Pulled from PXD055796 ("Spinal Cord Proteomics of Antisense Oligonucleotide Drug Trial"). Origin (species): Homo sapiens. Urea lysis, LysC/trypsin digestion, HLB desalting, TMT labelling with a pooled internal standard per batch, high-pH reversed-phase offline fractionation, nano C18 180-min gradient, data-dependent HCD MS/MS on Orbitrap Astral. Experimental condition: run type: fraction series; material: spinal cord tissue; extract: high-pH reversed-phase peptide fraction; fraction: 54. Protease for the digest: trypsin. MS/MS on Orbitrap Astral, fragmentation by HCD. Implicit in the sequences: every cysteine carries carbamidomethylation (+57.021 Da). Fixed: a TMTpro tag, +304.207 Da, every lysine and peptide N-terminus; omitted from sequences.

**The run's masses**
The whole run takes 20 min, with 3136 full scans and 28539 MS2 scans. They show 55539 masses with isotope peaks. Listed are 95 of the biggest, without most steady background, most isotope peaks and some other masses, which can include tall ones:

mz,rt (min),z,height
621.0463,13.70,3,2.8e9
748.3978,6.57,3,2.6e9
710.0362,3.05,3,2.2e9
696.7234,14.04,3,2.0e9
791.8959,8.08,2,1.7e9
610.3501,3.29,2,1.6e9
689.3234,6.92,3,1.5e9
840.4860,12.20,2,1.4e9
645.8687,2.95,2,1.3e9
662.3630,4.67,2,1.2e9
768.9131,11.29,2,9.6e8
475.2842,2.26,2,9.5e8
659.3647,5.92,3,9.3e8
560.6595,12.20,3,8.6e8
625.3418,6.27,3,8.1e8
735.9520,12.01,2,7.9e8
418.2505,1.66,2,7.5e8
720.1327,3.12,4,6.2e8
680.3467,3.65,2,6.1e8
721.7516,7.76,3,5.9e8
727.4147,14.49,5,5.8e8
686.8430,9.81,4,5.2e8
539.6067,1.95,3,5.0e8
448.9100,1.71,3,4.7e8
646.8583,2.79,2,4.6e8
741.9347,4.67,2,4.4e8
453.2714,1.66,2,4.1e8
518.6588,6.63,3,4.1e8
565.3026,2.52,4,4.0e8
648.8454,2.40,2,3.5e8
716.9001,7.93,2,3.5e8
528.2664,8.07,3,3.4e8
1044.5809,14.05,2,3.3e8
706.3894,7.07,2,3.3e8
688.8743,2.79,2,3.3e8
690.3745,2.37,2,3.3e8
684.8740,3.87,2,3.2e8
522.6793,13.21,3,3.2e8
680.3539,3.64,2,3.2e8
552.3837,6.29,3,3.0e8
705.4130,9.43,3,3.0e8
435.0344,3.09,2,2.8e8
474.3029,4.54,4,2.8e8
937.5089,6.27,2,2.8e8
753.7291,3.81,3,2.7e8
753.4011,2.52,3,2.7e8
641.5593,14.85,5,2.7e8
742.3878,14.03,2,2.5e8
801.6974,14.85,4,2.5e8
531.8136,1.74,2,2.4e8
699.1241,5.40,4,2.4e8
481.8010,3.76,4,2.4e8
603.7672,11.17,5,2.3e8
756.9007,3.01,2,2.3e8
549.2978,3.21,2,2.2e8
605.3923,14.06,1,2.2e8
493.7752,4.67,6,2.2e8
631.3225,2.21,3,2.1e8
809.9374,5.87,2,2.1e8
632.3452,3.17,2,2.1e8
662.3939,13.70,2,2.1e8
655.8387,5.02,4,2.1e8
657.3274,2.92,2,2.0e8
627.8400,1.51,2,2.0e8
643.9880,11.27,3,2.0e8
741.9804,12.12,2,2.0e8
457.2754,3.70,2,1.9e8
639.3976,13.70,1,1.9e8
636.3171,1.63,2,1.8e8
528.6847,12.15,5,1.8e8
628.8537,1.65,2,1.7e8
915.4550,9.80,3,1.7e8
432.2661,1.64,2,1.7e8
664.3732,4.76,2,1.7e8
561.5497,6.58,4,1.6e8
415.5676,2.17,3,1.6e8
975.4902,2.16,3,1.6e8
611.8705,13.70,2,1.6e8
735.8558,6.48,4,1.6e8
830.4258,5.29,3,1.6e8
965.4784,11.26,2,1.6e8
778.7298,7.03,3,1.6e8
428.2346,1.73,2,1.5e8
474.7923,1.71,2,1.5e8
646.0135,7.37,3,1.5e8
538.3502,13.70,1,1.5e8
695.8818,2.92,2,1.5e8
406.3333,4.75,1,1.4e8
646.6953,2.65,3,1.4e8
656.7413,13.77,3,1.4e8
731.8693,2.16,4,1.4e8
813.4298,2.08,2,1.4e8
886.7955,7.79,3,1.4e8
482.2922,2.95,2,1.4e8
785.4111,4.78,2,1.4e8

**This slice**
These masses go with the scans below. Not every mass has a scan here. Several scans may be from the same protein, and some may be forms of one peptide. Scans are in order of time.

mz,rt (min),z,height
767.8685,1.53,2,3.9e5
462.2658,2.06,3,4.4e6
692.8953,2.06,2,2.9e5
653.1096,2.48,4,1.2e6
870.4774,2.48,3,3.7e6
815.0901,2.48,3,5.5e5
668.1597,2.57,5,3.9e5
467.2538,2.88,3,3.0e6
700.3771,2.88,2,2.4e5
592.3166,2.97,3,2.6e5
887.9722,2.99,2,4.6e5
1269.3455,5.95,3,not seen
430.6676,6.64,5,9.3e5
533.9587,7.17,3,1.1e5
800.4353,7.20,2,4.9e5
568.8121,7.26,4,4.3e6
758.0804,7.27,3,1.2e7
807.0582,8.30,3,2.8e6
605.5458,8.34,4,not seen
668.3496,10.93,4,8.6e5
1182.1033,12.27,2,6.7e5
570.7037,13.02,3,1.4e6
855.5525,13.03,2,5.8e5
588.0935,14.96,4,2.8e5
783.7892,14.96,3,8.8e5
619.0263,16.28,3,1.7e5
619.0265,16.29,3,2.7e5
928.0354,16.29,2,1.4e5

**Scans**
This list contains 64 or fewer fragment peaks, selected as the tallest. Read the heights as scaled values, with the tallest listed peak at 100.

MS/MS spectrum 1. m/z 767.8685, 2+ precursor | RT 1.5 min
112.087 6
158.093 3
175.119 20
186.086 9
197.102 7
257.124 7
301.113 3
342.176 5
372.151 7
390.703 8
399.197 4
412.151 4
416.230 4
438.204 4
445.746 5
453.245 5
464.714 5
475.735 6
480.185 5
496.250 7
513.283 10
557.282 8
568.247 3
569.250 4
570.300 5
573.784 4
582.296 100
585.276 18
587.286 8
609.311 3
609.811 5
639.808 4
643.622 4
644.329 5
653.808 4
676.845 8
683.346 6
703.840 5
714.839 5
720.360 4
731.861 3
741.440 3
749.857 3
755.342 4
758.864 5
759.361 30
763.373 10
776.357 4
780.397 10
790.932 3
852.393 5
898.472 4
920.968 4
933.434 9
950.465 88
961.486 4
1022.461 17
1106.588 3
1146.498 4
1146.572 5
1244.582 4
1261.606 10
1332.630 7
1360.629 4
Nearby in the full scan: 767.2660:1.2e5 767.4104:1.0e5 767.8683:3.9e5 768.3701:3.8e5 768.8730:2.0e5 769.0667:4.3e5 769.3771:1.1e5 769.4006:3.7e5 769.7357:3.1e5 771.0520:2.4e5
Interpretation: none found

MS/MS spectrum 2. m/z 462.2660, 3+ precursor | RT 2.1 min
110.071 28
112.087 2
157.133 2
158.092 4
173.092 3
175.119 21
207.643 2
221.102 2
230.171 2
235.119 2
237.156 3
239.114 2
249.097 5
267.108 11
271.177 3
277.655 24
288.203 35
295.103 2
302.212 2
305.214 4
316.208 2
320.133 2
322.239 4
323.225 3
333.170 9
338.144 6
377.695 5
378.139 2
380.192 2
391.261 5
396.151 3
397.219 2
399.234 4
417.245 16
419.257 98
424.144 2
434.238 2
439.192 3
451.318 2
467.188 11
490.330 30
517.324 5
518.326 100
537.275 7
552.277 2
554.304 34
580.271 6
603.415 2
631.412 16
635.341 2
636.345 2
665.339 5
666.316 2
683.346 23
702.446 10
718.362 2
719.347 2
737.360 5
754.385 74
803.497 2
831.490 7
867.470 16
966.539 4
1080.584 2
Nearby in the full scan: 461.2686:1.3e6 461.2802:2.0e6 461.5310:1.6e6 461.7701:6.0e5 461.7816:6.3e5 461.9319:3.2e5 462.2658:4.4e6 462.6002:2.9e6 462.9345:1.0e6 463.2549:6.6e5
Interpretation: NVIAEHEIR (0.99)
Source protein: Ankyrin repeat and SAM domain-containing protein 1A (ANKS1A, Q92625)
Peak assignments: 110.07 (H immonium); 112.09 (R-NH3 immonium); 158.09 (y1-NH3); 175.12 (y1); 239.11 (int(EH-CO)); 249.10 (int(EH-H2O)); 267.11 (int(EH)); 271.18 (y2-NH3); 277.66 (y4++); 288.20 (y2); 305.21 (intact tag); 320.13 (int(AEH-H2O)); 333.17 (y5-H2O++); 338.14 (int(AEH)); 377.70 (y6++); 378.14 (int(EHE-H2O)); 380.19 (int(HEI)); 391.26 (a1); 396.15 (int(EHE)); 399.23 (y3-H2O); 417.25 (y3); 419.26 (b1); 434.24 (y7++); 467.19 (int(AEHE)); 490.33 (a2); 518.33 (b2); 537.28 (y4-NH3); 554.30 (y4); 603.42 (a3); 631.41 (b3); 665.34 (y5-H2O); 666.32 (y5-NH3); 683.35 (y5); 702.45 (b4); 737.36 (y6-NH3); 754.39 (y6); 803.50 (a5); 831.49 (b5); 867.47 (y7); 966.54 (y8)

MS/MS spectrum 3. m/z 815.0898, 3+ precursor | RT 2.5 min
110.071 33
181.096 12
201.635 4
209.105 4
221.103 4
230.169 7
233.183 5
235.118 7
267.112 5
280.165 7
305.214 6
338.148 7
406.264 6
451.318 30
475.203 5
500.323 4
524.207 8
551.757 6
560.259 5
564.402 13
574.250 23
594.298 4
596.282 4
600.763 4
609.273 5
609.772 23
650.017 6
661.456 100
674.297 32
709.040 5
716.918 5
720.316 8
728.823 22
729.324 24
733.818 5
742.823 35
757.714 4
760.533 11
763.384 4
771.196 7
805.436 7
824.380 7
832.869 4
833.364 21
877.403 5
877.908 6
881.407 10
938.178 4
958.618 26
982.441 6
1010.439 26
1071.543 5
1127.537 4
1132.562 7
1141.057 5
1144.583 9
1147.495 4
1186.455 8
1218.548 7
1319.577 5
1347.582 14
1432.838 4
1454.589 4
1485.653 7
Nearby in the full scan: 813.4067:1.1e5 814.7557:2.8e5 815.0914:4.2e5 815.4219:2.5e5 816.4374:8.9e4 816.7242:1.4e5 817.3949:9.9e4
Interpretation: ECTEGEHAEHPTVPLK isolated at M+1 (0.99)
Source protein: Tripartite motif-containing protein 2 (TRIM2, Q9C040)
Peak assignments: 110.07 (H immonium); 209.11 (int(HA)); 235.12 (int(HP)); 305.21 (intact tag); 338.15 (int(EHA)); 406.26 (a1); 451.32 (y1); 475.20 (int(HAEH)); 564.40 (y2); 574.25 (b7++); 594.30 (b2); 600.76 (b8-H2O++); 609.77 (b8++); 661.46 (y3); 674.30 (b9++); 716.92 (y10++); 733.82 (b10-H2O++); 742.82 (b10++); 760.53 (y4); 824.38 (b4); 832.87 (b12-H2O++); 833.36 (b12-H2O++ isotope); 881.41 (b5); 958.62 (y6); 982.44 (a6); 1010.44 (b6); 1147.50 (b7); 1218.55 (b8); 1319.58 (a9); 1347.58 (b9); 1432.84 (y10)

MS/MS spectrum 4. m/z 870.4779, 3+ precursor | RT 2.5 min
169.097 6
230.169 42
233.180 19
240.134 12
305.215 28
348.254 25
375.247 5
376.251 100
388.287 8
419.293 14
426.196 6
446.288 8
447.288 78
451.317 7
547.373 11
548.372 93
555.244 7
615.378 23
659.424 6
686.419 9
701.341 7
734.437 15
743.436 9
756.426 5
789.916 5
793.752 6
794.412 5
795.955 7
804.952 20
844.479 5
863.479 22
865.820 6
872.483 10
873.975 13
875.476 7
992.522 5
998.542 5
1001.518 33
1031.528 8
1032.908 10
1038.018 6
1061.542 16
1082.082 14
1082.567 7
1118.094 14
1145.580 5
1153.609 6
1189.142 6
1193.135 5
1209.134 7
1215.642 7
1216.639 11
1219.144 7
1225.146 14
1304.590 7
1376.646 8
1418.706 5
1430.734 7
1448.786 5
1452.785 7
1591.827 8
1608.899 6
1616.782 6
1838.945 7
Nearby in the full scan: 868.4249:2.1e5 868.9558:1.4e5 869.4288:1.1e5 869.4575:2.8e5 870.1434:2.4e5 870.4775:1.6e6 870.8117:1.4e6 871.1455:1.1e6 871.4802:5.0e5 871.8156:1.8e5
Interpretation: AAPAAGEEPSKEEGEPK (0.99)
Source protein: Brain acid soluble protein 1 (BASP1, P80723)
Peak assignments: 169.10 (int(AP)); 240.13 (int(APA)); 305.22 (intact tag); 348.25 (a1); 376.25 (b1); 419.29 (a2); 426.20 (int(PAAGE)); 447.29 (b2); 451.32 (y1); 548.37 (y2); 555.24 (int(PAAGEE)); 615.38 (b4); 686.42 (b5); 734.44 (y4); 743.44 (b6); 756.43 (y8++); 795.96 (y9-H2O++); 804.95 (y9++); 844.48 (a7); 863.48 (y5); 872.48 (b7); 873.98 (b12++); 875.48 (int(PSKEE)); 992.52 (y6); 1001.52 (b8); 1031.53 (b15++); 1082.08 (y15++); 1608.90 (y9)

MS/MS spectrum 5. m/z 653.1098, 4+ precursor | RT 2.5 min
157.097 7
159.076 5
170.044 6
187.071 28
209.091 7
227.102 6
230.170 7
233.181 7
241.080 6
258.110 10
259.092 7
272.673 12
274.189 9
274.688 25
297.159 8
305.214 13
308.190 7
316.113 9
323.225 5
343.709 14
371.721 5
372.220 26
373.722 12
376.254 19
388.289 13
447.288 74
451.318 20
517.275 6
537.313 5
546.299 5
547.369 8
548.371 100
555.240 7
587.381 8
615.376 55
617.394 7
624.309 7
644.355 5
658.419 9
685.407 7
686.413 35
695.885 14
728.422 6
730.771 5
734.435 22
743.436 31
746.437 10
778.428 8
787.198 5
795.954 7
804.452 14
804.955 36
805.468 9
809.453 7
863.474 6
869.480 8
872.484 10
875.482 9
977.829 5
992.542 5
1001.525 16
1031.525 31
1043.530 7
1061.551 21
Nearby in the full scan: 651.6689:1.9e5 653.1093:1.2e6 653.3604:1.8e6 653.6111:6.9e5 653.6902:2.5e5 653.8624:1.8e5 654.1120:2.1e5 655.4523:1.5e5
Same neutral mass as scan 4, at another charge and at about the same time. The peaks in common include scan 4's b7, b8, b15++, y1, y2, y4, y5 and y9++.
Interpretation: AAPAAGEEPSKEEGEPK (0.99)
Source protein: Brain acid soluble protein 1 (BASP1, P80723)
Peak assignments: 159.08 (int(GE-CO)); 187.07 (int(GE)); 209.09 (int(EP-H2O)); 227.10 (int(EP)); 241.08 (int(EE-H2O)); 258.11 (int(AGE)); 259.09 (int(EE)); 274.69 (y2++); 305.21 (intact tag); 316.11 (int(GEE)); 376.25 (b1); 447.29 (b2); 451.32 (y1); 517.28 (y14++++); 548.37 (y2); 555.24 (int(PAAGEE)); 587.38 (a4); 615.38 (b4); 617.39 (int(PSK)); 658.42 (a5); 686.41 (b5); 734.44 (y4); 743.44 (b6); 746.44 (int(EPSK)); 778.43 (int(SKEE)); 795.95 (y9-H2O++); 804.96 (y9++); 809.45 (b11++); 863.47 (y5); 869.48 (y10++); 872.48 (b7); 875.48 (int(PSKEE)); 1001.53 (b8); 1031.53 (b15++)

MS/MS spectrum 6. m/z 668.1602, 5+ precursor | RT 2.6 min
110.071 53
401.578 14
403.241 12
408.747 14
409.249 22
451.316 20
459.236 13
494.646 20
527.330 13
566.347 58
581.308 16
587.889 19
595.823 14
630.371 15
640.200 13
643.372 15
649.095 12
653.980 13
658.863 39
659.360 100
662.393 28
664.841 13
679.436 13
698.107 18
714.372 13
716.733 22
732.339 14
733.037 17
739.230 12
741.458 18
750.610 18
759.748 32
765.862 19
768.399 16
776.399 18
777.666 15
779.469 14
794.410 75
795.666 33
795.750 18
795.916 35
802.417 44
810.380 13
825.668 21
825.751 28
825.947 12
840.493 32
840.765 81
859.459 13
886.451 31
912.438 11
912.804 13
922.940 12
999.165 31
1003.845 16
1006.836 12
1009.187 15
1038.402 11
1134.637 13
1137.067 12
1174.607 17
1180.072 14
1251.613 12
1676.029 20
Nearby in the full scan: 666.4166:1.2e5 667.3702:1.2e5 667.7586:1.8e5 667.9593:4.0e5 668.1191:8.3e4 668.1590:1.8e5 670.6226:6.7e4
Interpretation: ERPPPPAKPPPDEEEEDHIDK isolated at M+2 (0.75)
Source protein: Ankyrin repeat and SAM domain-containing protein 1A (ANKS1A, Q92625), if the peptide is right
Peak assignments: 110.07 (H immonium); 408.75 (y4++); 409.25 (y4++ isotope); 451.32 (y1); 494.65 (b8+++); 566.35 (y2); 662.39 (y3-NH3); 679.44 (y3); 741.46 (b8++); 1251.61 (b17-NH3++); 1676.03 (b10)

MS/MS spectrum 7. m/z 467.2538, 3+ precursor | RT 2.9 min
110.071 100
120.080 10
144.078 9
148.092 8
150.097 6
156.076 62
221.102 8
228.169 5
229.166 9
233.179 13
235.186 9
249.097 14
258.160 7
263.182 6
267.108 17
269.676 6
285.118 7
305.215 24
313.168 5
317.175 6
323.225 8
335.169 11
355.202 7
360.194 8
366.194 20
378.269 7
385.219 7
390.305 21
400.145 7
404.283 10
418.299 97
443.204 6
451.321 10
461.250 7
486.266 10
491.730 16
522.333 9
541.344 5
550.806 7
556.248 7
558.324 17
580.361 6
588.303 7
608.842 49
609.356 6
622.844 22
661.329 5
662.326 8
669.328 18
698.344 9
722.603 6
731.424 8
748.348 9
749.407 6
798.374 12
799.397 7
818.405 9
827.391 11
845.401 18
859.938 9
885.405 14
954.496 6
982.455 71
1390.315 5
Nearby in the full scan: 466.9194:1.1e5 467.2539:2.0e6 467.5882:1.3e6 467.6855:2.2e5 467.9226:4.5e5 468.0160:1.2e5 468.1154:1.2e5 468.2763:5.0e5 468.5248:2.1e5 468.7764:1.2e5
Interpretation: LPSELRDEH (0.99)
Source protein: Talin-1 (TLN1, Q9Y490)
Peak assignments: 110.07 (H immonium); 156.08 (y1); 267.11 (y2-H2O); 285.12 (y2); 305.22 (intact tag); 335.17 (y5++); 385.22 (int(LRD)); 390.31 (a1); 400.15 (y3); 418.30 (b1); 443.20 (y7++); 461.25 (parent-H2O+++); 486.27 (int(SELR)); 491.73 (y8++); 556.25 (y4); 558.32 (b7++); 622.84 (b8++); 669.33 (y5); 698.34 (int(PSELRD)); 731.42 (b4); 798.37 (y6); 885.41 (y7); 982.46 (y8)

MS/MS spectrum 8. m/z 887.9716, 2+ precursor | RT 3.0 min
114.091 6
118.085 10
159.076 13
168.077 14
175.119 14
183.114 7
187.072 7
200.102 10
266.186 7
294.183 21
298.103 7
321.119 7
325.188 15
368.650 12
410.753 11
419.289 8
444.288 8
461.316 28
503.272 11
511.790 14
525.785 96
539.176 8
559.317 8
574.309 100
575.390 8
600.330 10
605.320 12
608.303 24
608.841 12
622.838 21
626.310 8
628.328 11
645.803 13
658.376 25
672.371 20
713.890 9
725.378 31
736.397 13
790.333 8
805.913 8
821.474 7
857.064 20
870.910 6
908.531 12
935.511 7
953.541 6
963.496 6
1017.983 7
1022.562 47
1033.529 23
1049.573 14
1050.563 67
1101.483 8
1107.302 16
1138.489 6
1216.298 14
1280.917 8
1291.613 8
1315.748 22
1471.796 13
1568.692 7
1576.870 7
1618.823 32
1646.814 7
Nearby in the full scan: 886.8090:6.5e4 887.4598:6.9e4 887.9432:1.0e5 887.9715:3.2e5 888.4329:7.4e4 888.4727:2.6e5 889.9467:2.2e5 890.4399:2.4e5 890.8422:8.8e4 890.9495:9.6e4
Interpretation: RPQYSNPPVQGEV (0.99)
Source protein: Y-box-binding protein 1 (YBX1, P67809)
Peak assignments: 118.09 (y1); 159.08 (int(GE-CO)); 187.07 (int(GE)); 325.19 (int(PVQ)); 461.32 (b1); 525.79 (b6++); 574.31 (b7++); 608.30 (int(PPVQGE)); 622.84 (b8++); 628.33 (y6); 672.37 (b9++); 725.38 (y7); 736.40 (b10++); 1022.56 (a6); 1033.53 (b6-NH3); 1050.56 (b6); 1471.80 (b10)

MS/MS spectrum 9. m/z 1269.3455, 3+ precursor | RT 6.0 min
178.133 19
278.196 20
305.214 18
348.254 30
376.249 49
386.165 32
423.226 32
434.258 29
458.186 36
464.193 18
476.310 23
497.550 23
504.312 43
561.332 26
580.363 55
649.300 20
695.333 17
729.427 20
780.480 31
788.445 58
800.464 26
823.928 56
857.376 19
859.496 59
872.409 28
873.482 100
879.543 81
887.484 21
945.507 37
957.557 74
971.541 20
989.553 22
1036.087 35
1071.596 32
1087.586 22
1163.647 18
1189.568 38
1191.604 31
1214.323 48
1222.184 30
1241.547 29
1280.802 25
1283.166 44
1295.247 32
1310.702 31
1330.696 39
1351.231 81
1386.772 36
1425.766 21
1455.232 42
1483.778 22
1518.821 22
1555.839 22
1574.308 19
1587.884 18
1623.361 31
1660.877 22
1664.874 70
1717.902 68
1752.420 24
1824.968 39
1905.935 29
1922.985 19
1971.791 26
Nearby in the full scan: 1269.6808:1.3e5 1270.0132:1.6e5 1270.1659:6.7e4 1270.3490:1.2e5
Interpretation: AQGPAASAEEPKPVEAPAAN(deam)SDQTVTVKE (0.90)
Source protein: Brain acid soluble protein 1 (BASP1, P80723)
Peak assignments: 305.21 (intact tag); 348.25 (a1); 376.25 (b1); 476.31 (a2); 504.31 (b2); 561.33 (b3); 580.36 (y2); 729.43 (b5); 780.48 (y4); 788.45 (int(EEPK)); 800.46 (b6); 823.93 (y13-H2O++); 859.50 (a7); 873.48 (b12++); 879.54 (y5); 887.48 (b7); 971.54 (b14++); 1036.09 (b15++); 1071.60 (b16++); 1087.59 (b9); 1283.17 (b21-H2O++); 1310.70 (y9); 1351.23 (y20-H2O++); 1425.77 (y10); 1455.23 (b24-H2O++); 1623.36 (y26++); 1664.87 (y13); 1717.90 (y14-H2O)

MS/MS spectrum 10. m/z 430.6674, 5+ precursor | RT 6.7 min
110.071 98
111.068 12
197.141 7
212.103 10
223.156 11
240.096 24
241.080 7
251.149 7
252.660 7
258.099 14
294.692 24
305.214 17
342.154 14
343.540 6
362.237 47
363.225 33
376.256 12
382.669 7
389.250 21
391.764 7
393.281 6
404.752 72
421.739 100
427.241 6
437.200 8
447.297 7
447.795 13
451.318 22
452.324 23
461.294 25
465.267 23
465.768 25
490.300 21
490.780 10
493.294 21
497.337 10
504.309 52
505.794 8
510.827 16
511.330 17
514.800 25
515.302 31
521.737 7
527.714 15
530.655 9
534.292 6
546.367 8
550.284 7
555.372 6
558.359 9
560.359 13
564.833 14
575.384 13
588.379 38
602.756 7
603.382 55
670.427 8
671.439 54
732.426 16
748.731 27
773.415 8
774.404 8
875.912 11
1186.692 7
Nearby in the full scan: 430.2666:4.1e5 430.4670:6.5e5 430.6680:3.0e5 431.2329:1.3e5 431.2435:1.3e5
Interpretation: GPVLHIVVVGFHHK isolated at M+2 (0.99)
Source protein: Late secretory pathway protein AVL9 homolog (AVL9, Q8NBF6)
Peak assignments: 110.07 (H immonium); 223.16 (int(LH-CO)); 251.15 (int(LH)); 294.69 (y2++); 305.21 (intact tag); 342.15 (int(GFH)); 343.54 (y6+++); 362.24 (b1); 363.23 (y3++); 404.75 (b5++); 451.32 (y1); 461.29 (b6++); 465.27 (y5++); 465.77 (y5++ isotope); 510.83 (b7++); 511.33 (b7++ isotope); 514.80 (y6++); 515.30 (y6++ isotope); 530.66 (y11+++); 558.36 (b3); 560.36 (b8++); 588.38 (y2); 671.44 (b4)

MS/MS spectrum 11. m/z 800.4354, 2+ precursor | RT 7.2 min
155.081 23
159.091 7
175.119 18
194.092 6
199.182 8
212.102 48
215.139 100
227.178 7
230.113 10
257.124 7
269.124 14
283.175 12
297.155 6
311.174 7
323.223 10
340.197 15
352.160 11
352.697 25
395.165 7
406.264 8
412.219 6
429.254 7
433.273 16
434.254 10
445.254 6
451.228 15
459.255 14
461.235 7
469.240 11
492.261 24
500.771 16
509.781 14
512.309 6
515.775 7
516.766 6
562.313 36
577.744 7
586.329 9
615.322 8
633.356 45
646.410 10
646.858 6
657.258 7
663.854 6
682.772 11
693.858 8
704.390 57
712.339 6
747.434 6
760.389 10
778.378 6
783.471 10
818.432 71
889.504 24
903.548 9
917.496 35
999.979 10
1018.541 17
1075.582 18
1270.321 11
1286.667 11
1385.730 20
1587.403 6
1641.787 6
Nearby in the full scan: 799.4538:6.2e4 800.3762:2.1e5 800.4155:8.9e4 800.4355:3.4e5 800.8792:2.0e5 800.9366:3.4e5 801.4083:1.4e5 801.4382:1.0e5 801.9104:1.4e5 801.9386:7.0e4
Interpretation: GAEAANVTGPGGVPV (0.99)
Source protein: Y-box-binding protein 1 (YBX1, P67809)
Peak assignments: 155.08 (int(GP)); 212.10 (int(GPG)); 215.14 (y2); 257.12 (int(AAN)); 269.12 (int(GPGG)); 433.27 (b2); 562.31 (b3); 633.36 (b4); 704.39 (b5); 818.43 (b6); 889.50 (a7); 917.50 (b7); 1018.54 (b8); 1075.58 (b9); 1286.67 (b12); 1385.73 (b13)

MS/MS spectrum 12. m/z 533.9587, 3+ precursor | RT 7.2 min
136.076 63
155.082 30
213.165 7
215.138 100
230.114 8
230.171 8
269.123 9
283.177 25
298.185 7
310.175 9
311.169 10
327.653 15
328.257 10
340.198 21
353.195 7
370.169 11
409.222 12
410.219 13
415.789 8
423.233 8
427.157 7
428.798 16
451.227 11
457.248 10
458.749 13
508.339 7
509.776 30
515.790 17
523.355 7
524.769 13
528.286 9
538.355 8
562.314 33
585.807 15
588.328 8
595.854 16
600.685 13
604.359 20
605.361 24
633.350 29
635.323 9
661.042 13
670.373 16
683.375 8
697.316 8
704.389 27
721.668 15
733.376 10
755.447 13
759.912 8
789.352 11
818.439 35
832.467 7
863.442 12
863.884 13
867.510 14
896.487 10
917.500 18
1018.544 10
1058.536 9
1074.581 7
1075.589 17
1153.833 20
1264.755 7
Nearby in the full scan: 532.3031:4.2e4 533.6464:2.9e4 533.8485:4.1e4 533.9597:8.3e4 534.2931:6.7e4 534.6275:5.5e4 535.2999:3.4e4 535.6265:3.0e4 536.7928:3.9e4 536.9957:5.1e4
Same neutral mass as scan 11, at another charge and at about the same time. Shared peaks include scan 11's b3, b4, b5, b6, b7, b8, b9 and y2.
Interpretation: GAEAANVTGPGGVPV (0.99)
Source protein: Y-box-binding protein 1 (YBX1, P67809)
Peak assignments: 215.14 (y2); 269.12 (int(GPGG)); 311.17 (int(PGGV)); 528.29 (parent-NH3+++); 562.31 (b3); 605.36 (a4); 633.35 (b4); 683.38 (y8); 704.39 (b5); 818.44 (b6); 896.49 (y10); 917.50 (b7); 1018.54 (b8); 1058.54 (b9-NH3); 1075.59 (b9)

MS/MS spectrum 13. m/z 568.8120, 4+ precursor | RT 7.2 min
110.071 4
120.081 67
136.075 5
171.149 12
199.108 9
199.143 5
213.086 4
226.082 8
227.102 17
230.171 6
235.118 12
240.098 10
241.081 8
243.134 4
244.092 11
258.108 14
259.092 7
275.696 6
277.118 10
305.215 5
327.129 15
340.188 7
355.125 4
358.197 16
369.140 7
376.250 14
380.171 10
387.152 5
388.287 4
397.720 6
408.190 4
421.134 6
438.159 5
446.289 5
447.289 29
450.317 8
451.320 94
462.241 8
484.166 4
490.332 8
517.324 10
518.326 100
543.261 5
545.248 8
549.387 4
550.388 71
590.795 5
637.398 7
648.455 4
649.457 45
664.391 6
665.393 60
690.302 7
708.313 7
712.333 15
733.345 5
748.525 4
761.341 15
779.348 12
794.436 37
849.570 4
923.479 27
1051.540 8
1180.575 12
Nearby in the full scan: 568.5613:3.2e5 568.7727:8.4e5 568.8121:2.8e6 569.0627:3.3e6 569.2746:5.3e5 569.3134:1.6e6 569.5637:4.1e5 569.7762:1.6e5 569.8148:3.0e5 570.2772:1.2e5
Interpretation: AAAFEEQENETVVVK (0.99)
Source protein: Talin-1 (TLN1, Q9Y490)
Peak assignments: 120.08 (F immonium); 171.15 (int(VV-CO)); 199.14 (int(VV)); 226.08 (int(EN-H2O)); 240.10 (int(EQ-H2O)); 241.08 (int(EE-H2O)); 244.09 (int(EN)); 258.11 (int(EQ)); 259.09 (int(EE)); 275.70 (y2++); 277.12 (int(FE)); 305.22 (intact tag); 369.14 (int(EEQ-H2O)); 376.25 (b1); 387.15 (int(EEQ)); 447.29 (b2); 451.32 (y1); 490.33 (a3); 518.33 (b3); 550.39 (y2); 637.40 (a4); 649.46 (y3); 665.39 (b4); 748.53 (y4); 794.44 (b5); 849.57 (y5); 923.48 (b6); 1051.54 (b7); 1180.58 (b8)

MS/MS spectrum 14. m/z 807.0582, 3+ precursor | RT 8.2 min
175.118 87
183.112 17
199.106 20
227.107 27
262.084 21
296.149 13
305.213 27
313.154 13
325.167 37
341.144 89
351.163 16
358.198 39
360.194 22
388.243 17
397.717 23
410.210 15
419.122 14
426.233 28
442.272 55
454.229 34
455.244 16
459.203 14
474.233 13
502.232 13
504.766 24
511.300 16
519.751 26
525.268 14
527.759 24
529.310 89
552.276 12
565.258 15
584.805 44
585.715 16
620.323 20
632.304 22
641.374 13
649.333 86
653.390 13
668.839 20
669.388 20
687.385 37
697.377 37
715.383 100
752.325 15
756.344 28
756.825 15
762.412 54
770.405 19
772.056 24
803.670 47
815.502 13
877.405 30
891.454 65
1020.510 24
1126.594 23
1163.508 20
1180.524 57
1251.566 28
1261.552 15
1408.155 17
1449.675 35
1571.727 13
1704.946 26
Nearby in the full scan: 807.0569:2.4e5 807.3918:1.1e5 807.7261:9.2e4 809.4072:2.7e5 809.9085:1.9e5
Interpretation: HSWPENLACEELPVYDR (0.99)
Source protein: Secreted frizzled-related protein 3 (FRZB, Q92765)
Peak assignments: 175.12 (y1); 227.11 (y3++); 305.21 (intact tag); 325.17 (y5++); 341.14 (int(PEN)); 358.20 (b3++); 397.72 (b4-H2O++); 419.12 (int(CEE)); 442.27 (b1); 454.23 (int(PENL)); 459.20 (int(NLAC)); 519.75 (b6-NH3++); 525.27 (int(PENLA)); 552.28 (y4); 584.81 (b7++); 620.32 (b8++); 632.30 (y5-NH3); 649.33 (y5); 687.39 (a3); 697.38 (b3-H2O); 715.38 (b3); 756.34 (b10-NH3++); 762.41 (y6); 877.41 (b12-NH3++); 891.45 (y7); 1163.51 (y9-NH3); 1180.52 (y9); 1251.57 (y10)

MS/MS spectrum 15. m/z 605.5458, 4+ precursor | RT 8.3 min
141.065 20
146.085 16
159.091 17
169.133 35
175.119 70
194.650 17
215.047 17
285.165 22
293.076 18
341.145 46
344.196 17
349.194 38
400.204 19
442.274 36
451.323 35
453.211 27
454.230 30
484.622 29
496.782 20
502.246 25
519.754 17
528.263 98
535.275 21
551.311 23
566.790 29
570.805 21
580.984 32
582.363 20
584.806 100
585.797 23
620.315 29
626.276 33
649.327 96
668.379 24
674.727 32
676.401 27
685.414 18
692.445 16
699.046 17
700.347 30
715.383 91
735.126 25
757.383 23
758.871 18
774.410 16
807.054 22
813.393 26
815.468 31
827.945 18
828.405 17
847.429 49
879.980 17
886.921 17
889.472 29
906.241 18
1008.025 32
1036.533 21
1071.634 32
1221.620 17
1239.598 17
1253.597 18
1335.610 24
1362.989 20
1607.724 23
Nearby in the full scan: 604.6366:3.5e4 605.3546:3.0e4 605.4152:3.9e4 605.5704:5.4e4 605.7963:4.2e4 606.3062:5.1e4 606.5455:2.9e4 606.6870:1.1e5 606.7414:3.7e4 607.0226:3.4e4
Same neutral mass as scan 14, in a different charge state and at about the same time. Shared peaks include that scan's b1, b3, b7++, b8++, y1 and y5.
Interpretation: HSWPENLACEELPVYDR (0.99)
Source protein: Secreted frizzled-related protein 3 (FRZB, Q92765)
Peak assignments: 159.09 (W immonium); 175.12 (y1); 341.15 (int(PEN)); 349.19 (b3-H2O++); 442.27 (b1); 453.21 (y3); 454.23 (int(PENL)); 502.25 (y8-NH3++); 519.75 (b6-NH3++); 528.26 (b6++); 584.81 (b7++); 620.32 (b8++); 626.28 (y10++); 649.33 (y5); 700.35 (b9++); 715.38 (b3); 807.05 (parent+++); 1221.62 (b8-H2O); 1607.72 (y13)

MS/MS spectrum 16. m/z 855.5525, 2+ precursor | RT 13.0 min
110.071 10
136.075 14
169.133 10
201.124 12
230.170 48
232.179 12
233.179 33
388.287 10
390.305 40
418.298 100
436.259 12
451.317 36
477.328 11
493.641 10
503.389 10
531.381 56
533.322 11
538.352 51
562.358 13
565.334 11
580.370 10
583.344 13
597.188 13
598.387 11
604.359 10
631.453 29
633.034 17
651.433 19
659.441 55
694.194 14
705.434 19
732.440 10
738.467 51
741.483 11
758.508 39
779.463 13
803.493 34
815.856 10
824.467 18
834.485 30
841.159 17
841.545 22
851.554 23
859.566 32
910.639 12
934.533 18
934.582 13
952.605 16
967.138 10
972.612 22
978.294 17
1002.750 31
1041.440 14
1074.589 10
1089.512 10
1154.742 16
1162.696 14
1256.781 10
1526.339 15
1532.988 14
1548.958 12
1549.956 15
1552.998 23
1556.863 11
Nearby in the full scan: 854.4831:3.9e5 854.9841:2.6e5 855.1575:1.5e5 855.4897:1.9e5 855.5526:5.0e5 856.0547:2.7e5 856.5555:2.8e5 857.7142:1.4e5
Interpretation: LLQVTISLSK (0.99)
Source protein: Neural cell adhesion molecule 2 (NCAM2, O15394)
Peak assignments: 201.12 (int(VT)); 390.31 (a1); 418.30 (b1); 451.32 (y1); 503.39 (a2); 531.38 (b2); 538.35 (y2); 651.43 (y3); 659.44 (b3); 738.47 (y4); 741.48 (b4-NH3); 758.51 (b4); 841.55 (b5-H2O); 851.55 (y5); 934.58 (y6-H2O); 952.61 (y6); 1154.74 (b8-H2O); 1162.70 (y8-NH3)

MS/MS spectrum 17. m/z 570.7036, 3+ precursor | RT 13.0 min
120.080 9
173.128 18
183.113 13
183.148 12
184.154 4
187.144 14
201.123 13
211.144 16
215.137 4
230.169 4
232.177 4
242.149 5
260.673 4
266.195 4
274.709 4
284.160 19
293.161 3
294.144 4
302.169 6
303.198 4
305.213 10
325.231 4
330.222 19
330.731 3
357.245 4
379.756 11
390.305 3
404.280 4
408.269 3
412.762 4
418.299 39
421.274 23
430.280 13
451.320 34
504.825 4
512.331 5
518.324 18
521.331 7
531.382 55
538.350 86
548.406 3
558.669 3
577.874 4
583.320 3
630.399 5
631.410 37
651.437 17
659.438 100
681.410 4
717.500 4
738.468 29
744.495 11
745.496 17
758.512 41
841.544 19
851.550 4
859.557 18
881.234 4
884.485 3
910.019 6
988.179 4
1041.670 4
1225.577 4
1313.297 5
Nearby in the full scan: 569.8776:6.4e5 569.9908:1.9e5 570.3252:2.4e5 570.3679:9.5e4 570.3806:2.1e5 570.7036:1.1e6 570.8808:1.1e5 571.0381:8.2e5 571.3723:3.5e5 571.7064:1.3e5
Same neutral mass as scan 16, at another charge and at about the same time. Recurring here: scan 16's b2, b3, b4, y1, y2, y3, y4 and y5.
Interpretation: LLQVTISLSK (0.99)
Source protein: Neural cell adhesion molecule 2 (NCAM2, O15394)
Peak assignments: 173.13 (int(VT-CO)); 183.11 (int(VT-H2O)); 187.14 (int(TI-CO)); 201.12 (int(VT)); 215.14 (int(TI)); 242.15 (int(LQ)); 260.67 (y2-H2O++); 284.16 (int(TIS-H2O)); 302.17 (int(TIS)); 305.21 (intact tag); 390.31 (a1); 418.30 (b1); 451.32 (y1); 521.33 (y2-NH3); 531.38 (b2); 538.35 (y2); 651.44 (y3); 659.44 (b3); 738.47 (y4); 758.51 (b4); 841.54 (b5-H2O); 851.55 (y5); 859.56 (b5); 1041.67 (b7-H2O)

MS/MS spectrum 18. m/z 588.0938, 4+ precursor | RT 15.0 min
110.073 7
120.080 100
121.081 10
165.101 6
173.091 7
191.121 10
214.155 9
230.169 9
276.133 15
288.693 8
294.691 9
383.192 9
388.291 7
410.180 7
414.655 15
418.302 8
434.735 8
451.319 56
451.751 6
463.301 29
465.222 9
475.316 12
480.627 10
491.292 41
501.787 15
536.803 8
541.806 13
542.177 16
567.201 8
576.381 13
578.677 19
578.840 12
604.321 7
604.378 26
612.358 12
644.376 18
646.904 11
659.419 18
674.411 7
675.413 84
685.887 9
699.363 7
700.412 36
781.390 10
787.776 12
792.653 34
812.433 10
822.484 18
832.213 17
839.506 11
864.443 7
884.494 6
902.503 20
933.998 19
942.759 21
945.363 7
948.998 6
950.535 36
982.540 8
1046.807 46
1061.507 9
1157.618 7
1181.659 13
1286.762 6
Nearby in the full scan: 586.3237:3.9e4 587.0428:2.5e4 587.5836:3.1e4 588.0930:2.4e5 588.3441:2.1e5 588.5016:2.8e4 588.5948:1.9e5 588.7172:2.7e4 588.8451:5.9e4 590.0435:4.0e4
Interpretation: WIAFQILTAVDQAHK (0.99)
Source protein: Phosphoinositide 3-kinase regulatory subunit 4 (PIK3R4, Q99570)
Peak assignments: 110.07 (H immonium); 120.08 (F immonium); 173.09 (int(TA)); 276.13 (int(FQ)); 294.69 (y2++); 451.32 (y1); 451.75 (y5++); 463.30 (a1); 491.29 (b1); 536.80 (y7++); 576.38 (a2); 604.38 (b2); 659.42 (y3); 675.41 (b3); 700.41 (y10++); 822.48 (b4); 884.49 (y5-H2O); 902.50 (y5); 950.54 (b5); 1286.76 (y9)

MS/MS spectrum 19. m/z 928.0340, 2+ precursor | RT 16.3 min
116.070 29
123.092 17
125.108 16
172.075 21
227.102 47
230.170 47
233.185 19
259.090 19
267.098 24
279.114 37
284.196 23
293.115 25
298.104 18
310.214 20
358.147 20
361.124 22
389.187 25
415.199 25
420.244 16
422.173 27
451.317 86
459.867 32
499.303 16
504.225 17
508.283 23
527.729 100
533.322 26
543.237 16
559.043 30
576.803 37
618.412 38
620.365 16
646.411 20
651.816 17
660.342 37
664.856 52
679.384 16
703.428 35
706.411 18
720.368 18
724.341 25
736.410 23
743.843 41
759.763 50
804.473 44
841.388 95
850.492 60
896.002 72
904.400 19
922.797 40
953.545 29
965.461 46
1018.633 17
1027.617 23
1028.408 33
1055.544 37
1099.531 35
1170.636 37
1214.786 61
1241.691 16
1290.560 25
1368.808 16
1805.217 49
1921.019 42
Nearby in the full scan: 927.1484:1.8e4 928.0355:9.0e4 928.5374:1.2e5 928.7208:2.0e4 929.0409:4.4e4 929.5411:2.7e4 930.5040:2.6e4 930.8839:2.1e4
Interpretation: DLLGFMLFYK (0.90)
Source protein: Insulin receptor (INSR, P06213)
Peak assignments: 420.24 (b1); 451.32 (y1); 533.32 (b2); 618.41 (a3); 646.41 (b3); 703.43 (b4); 850.49 (b5); 1241.69 (b8)

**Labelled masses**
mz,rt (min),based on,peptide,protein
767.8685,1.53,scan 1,no label,-
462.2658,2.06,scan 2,NVIAEHEIR,ANKS1A
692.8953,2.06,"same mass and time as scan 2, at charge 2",NVIAEHEIR,ANKS1A
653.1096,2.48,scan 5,AAPAAGEEPSKEEGEPK,BASP1
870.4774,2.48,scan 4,AAPAAGEEPSKEEGEPK,BASP1
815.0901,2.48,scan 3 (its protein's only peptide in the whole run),ECTEGEHAEHPTVPLK isolated at M+1,TRIM2 (rests on one peptide)
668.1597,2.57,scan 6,ERPPPPAKPPPDEEEEDHIDK isolated at M+2 (uncertain),"ANKS1A, if the peptide is right"
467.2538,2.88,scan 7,LPSELRDEH,TLN1
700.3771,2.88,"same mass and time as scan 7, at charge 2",LPSELRDEH,TLN1
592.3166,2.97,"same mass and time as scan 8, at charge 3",RPQYSNPPVQGEV,YBX1
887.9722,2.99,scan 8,RPQYSNPPVQGEV,YBX1
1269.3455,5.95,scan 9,AQGPAASAEEPKPVEAPAAN(deam)SDQTVTVKE,BASP1
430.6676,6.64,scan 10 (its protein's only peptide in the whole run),GPVLHIVVVGFHHK isolated at M+2,AVL9 (rests on one peptide)
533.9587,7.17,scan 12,GAEAANVTGPGGVPV,YBX1
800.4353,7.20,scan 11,GAEAANVTGPGGVPV,YBX1
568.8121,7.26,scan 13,AAAFEEQENETVVVK,TLN1
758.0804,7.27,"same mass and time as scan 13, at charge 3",AAAFEEQENETVVVK,TLN1
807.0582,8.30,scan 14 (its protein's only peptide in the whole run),HSWPENLACEELPVYDR,FRZB (rests on one peptide)
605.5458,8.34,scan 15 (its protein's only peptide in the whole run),HSWPENLACEELPVYDR,FRZB (rests on one peptide)
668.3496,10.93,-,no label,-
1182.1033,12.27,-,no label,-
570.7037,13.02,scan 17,LLQVTISLSK,NCAM2
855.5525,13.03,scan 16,LLQVTISLSK,NCAM2
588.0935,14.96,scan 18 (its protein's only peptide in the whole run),WIAFQILTAVDQAHK,PIK3R4 (rests on one peptide)
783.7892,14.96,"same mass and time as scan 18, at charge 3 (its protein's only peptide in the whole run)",WIAFQILTAVDQAHK,PIK3R4 (rests on one peptide)
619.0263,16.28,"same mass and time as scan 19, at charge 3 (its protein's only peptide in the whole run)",DLLGFMLFYK,INSR (rests on one peptide)
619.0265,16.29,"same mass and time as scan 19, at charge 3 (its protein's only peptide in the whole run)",DLLGFMLFYK,INSR (rests on one peptide)
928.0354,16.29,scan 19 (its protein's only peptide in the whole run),DLLGFMLFYK,INSR (rests on one peptide)

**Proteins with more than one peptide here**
- Scans 4, 5 and 9: 2 peptides of Brain acid soluble protein 1 (BASP1, P80723). These scans cover residues 133-149 and 199-227 of its 227 residues.
- Scans 7 and 13: 2 peptides of Talin-1 (TLN1, Q9Y490). These scans cover residues 2477-2491 and 2533-2541 of its 2541 residues.
- Scans 8, 11 and 12: 2 peptides of Y-box-binding protein 1 (YBX1, P67809). These scans cover residues 119-133 and 205-217 of its 324 residues.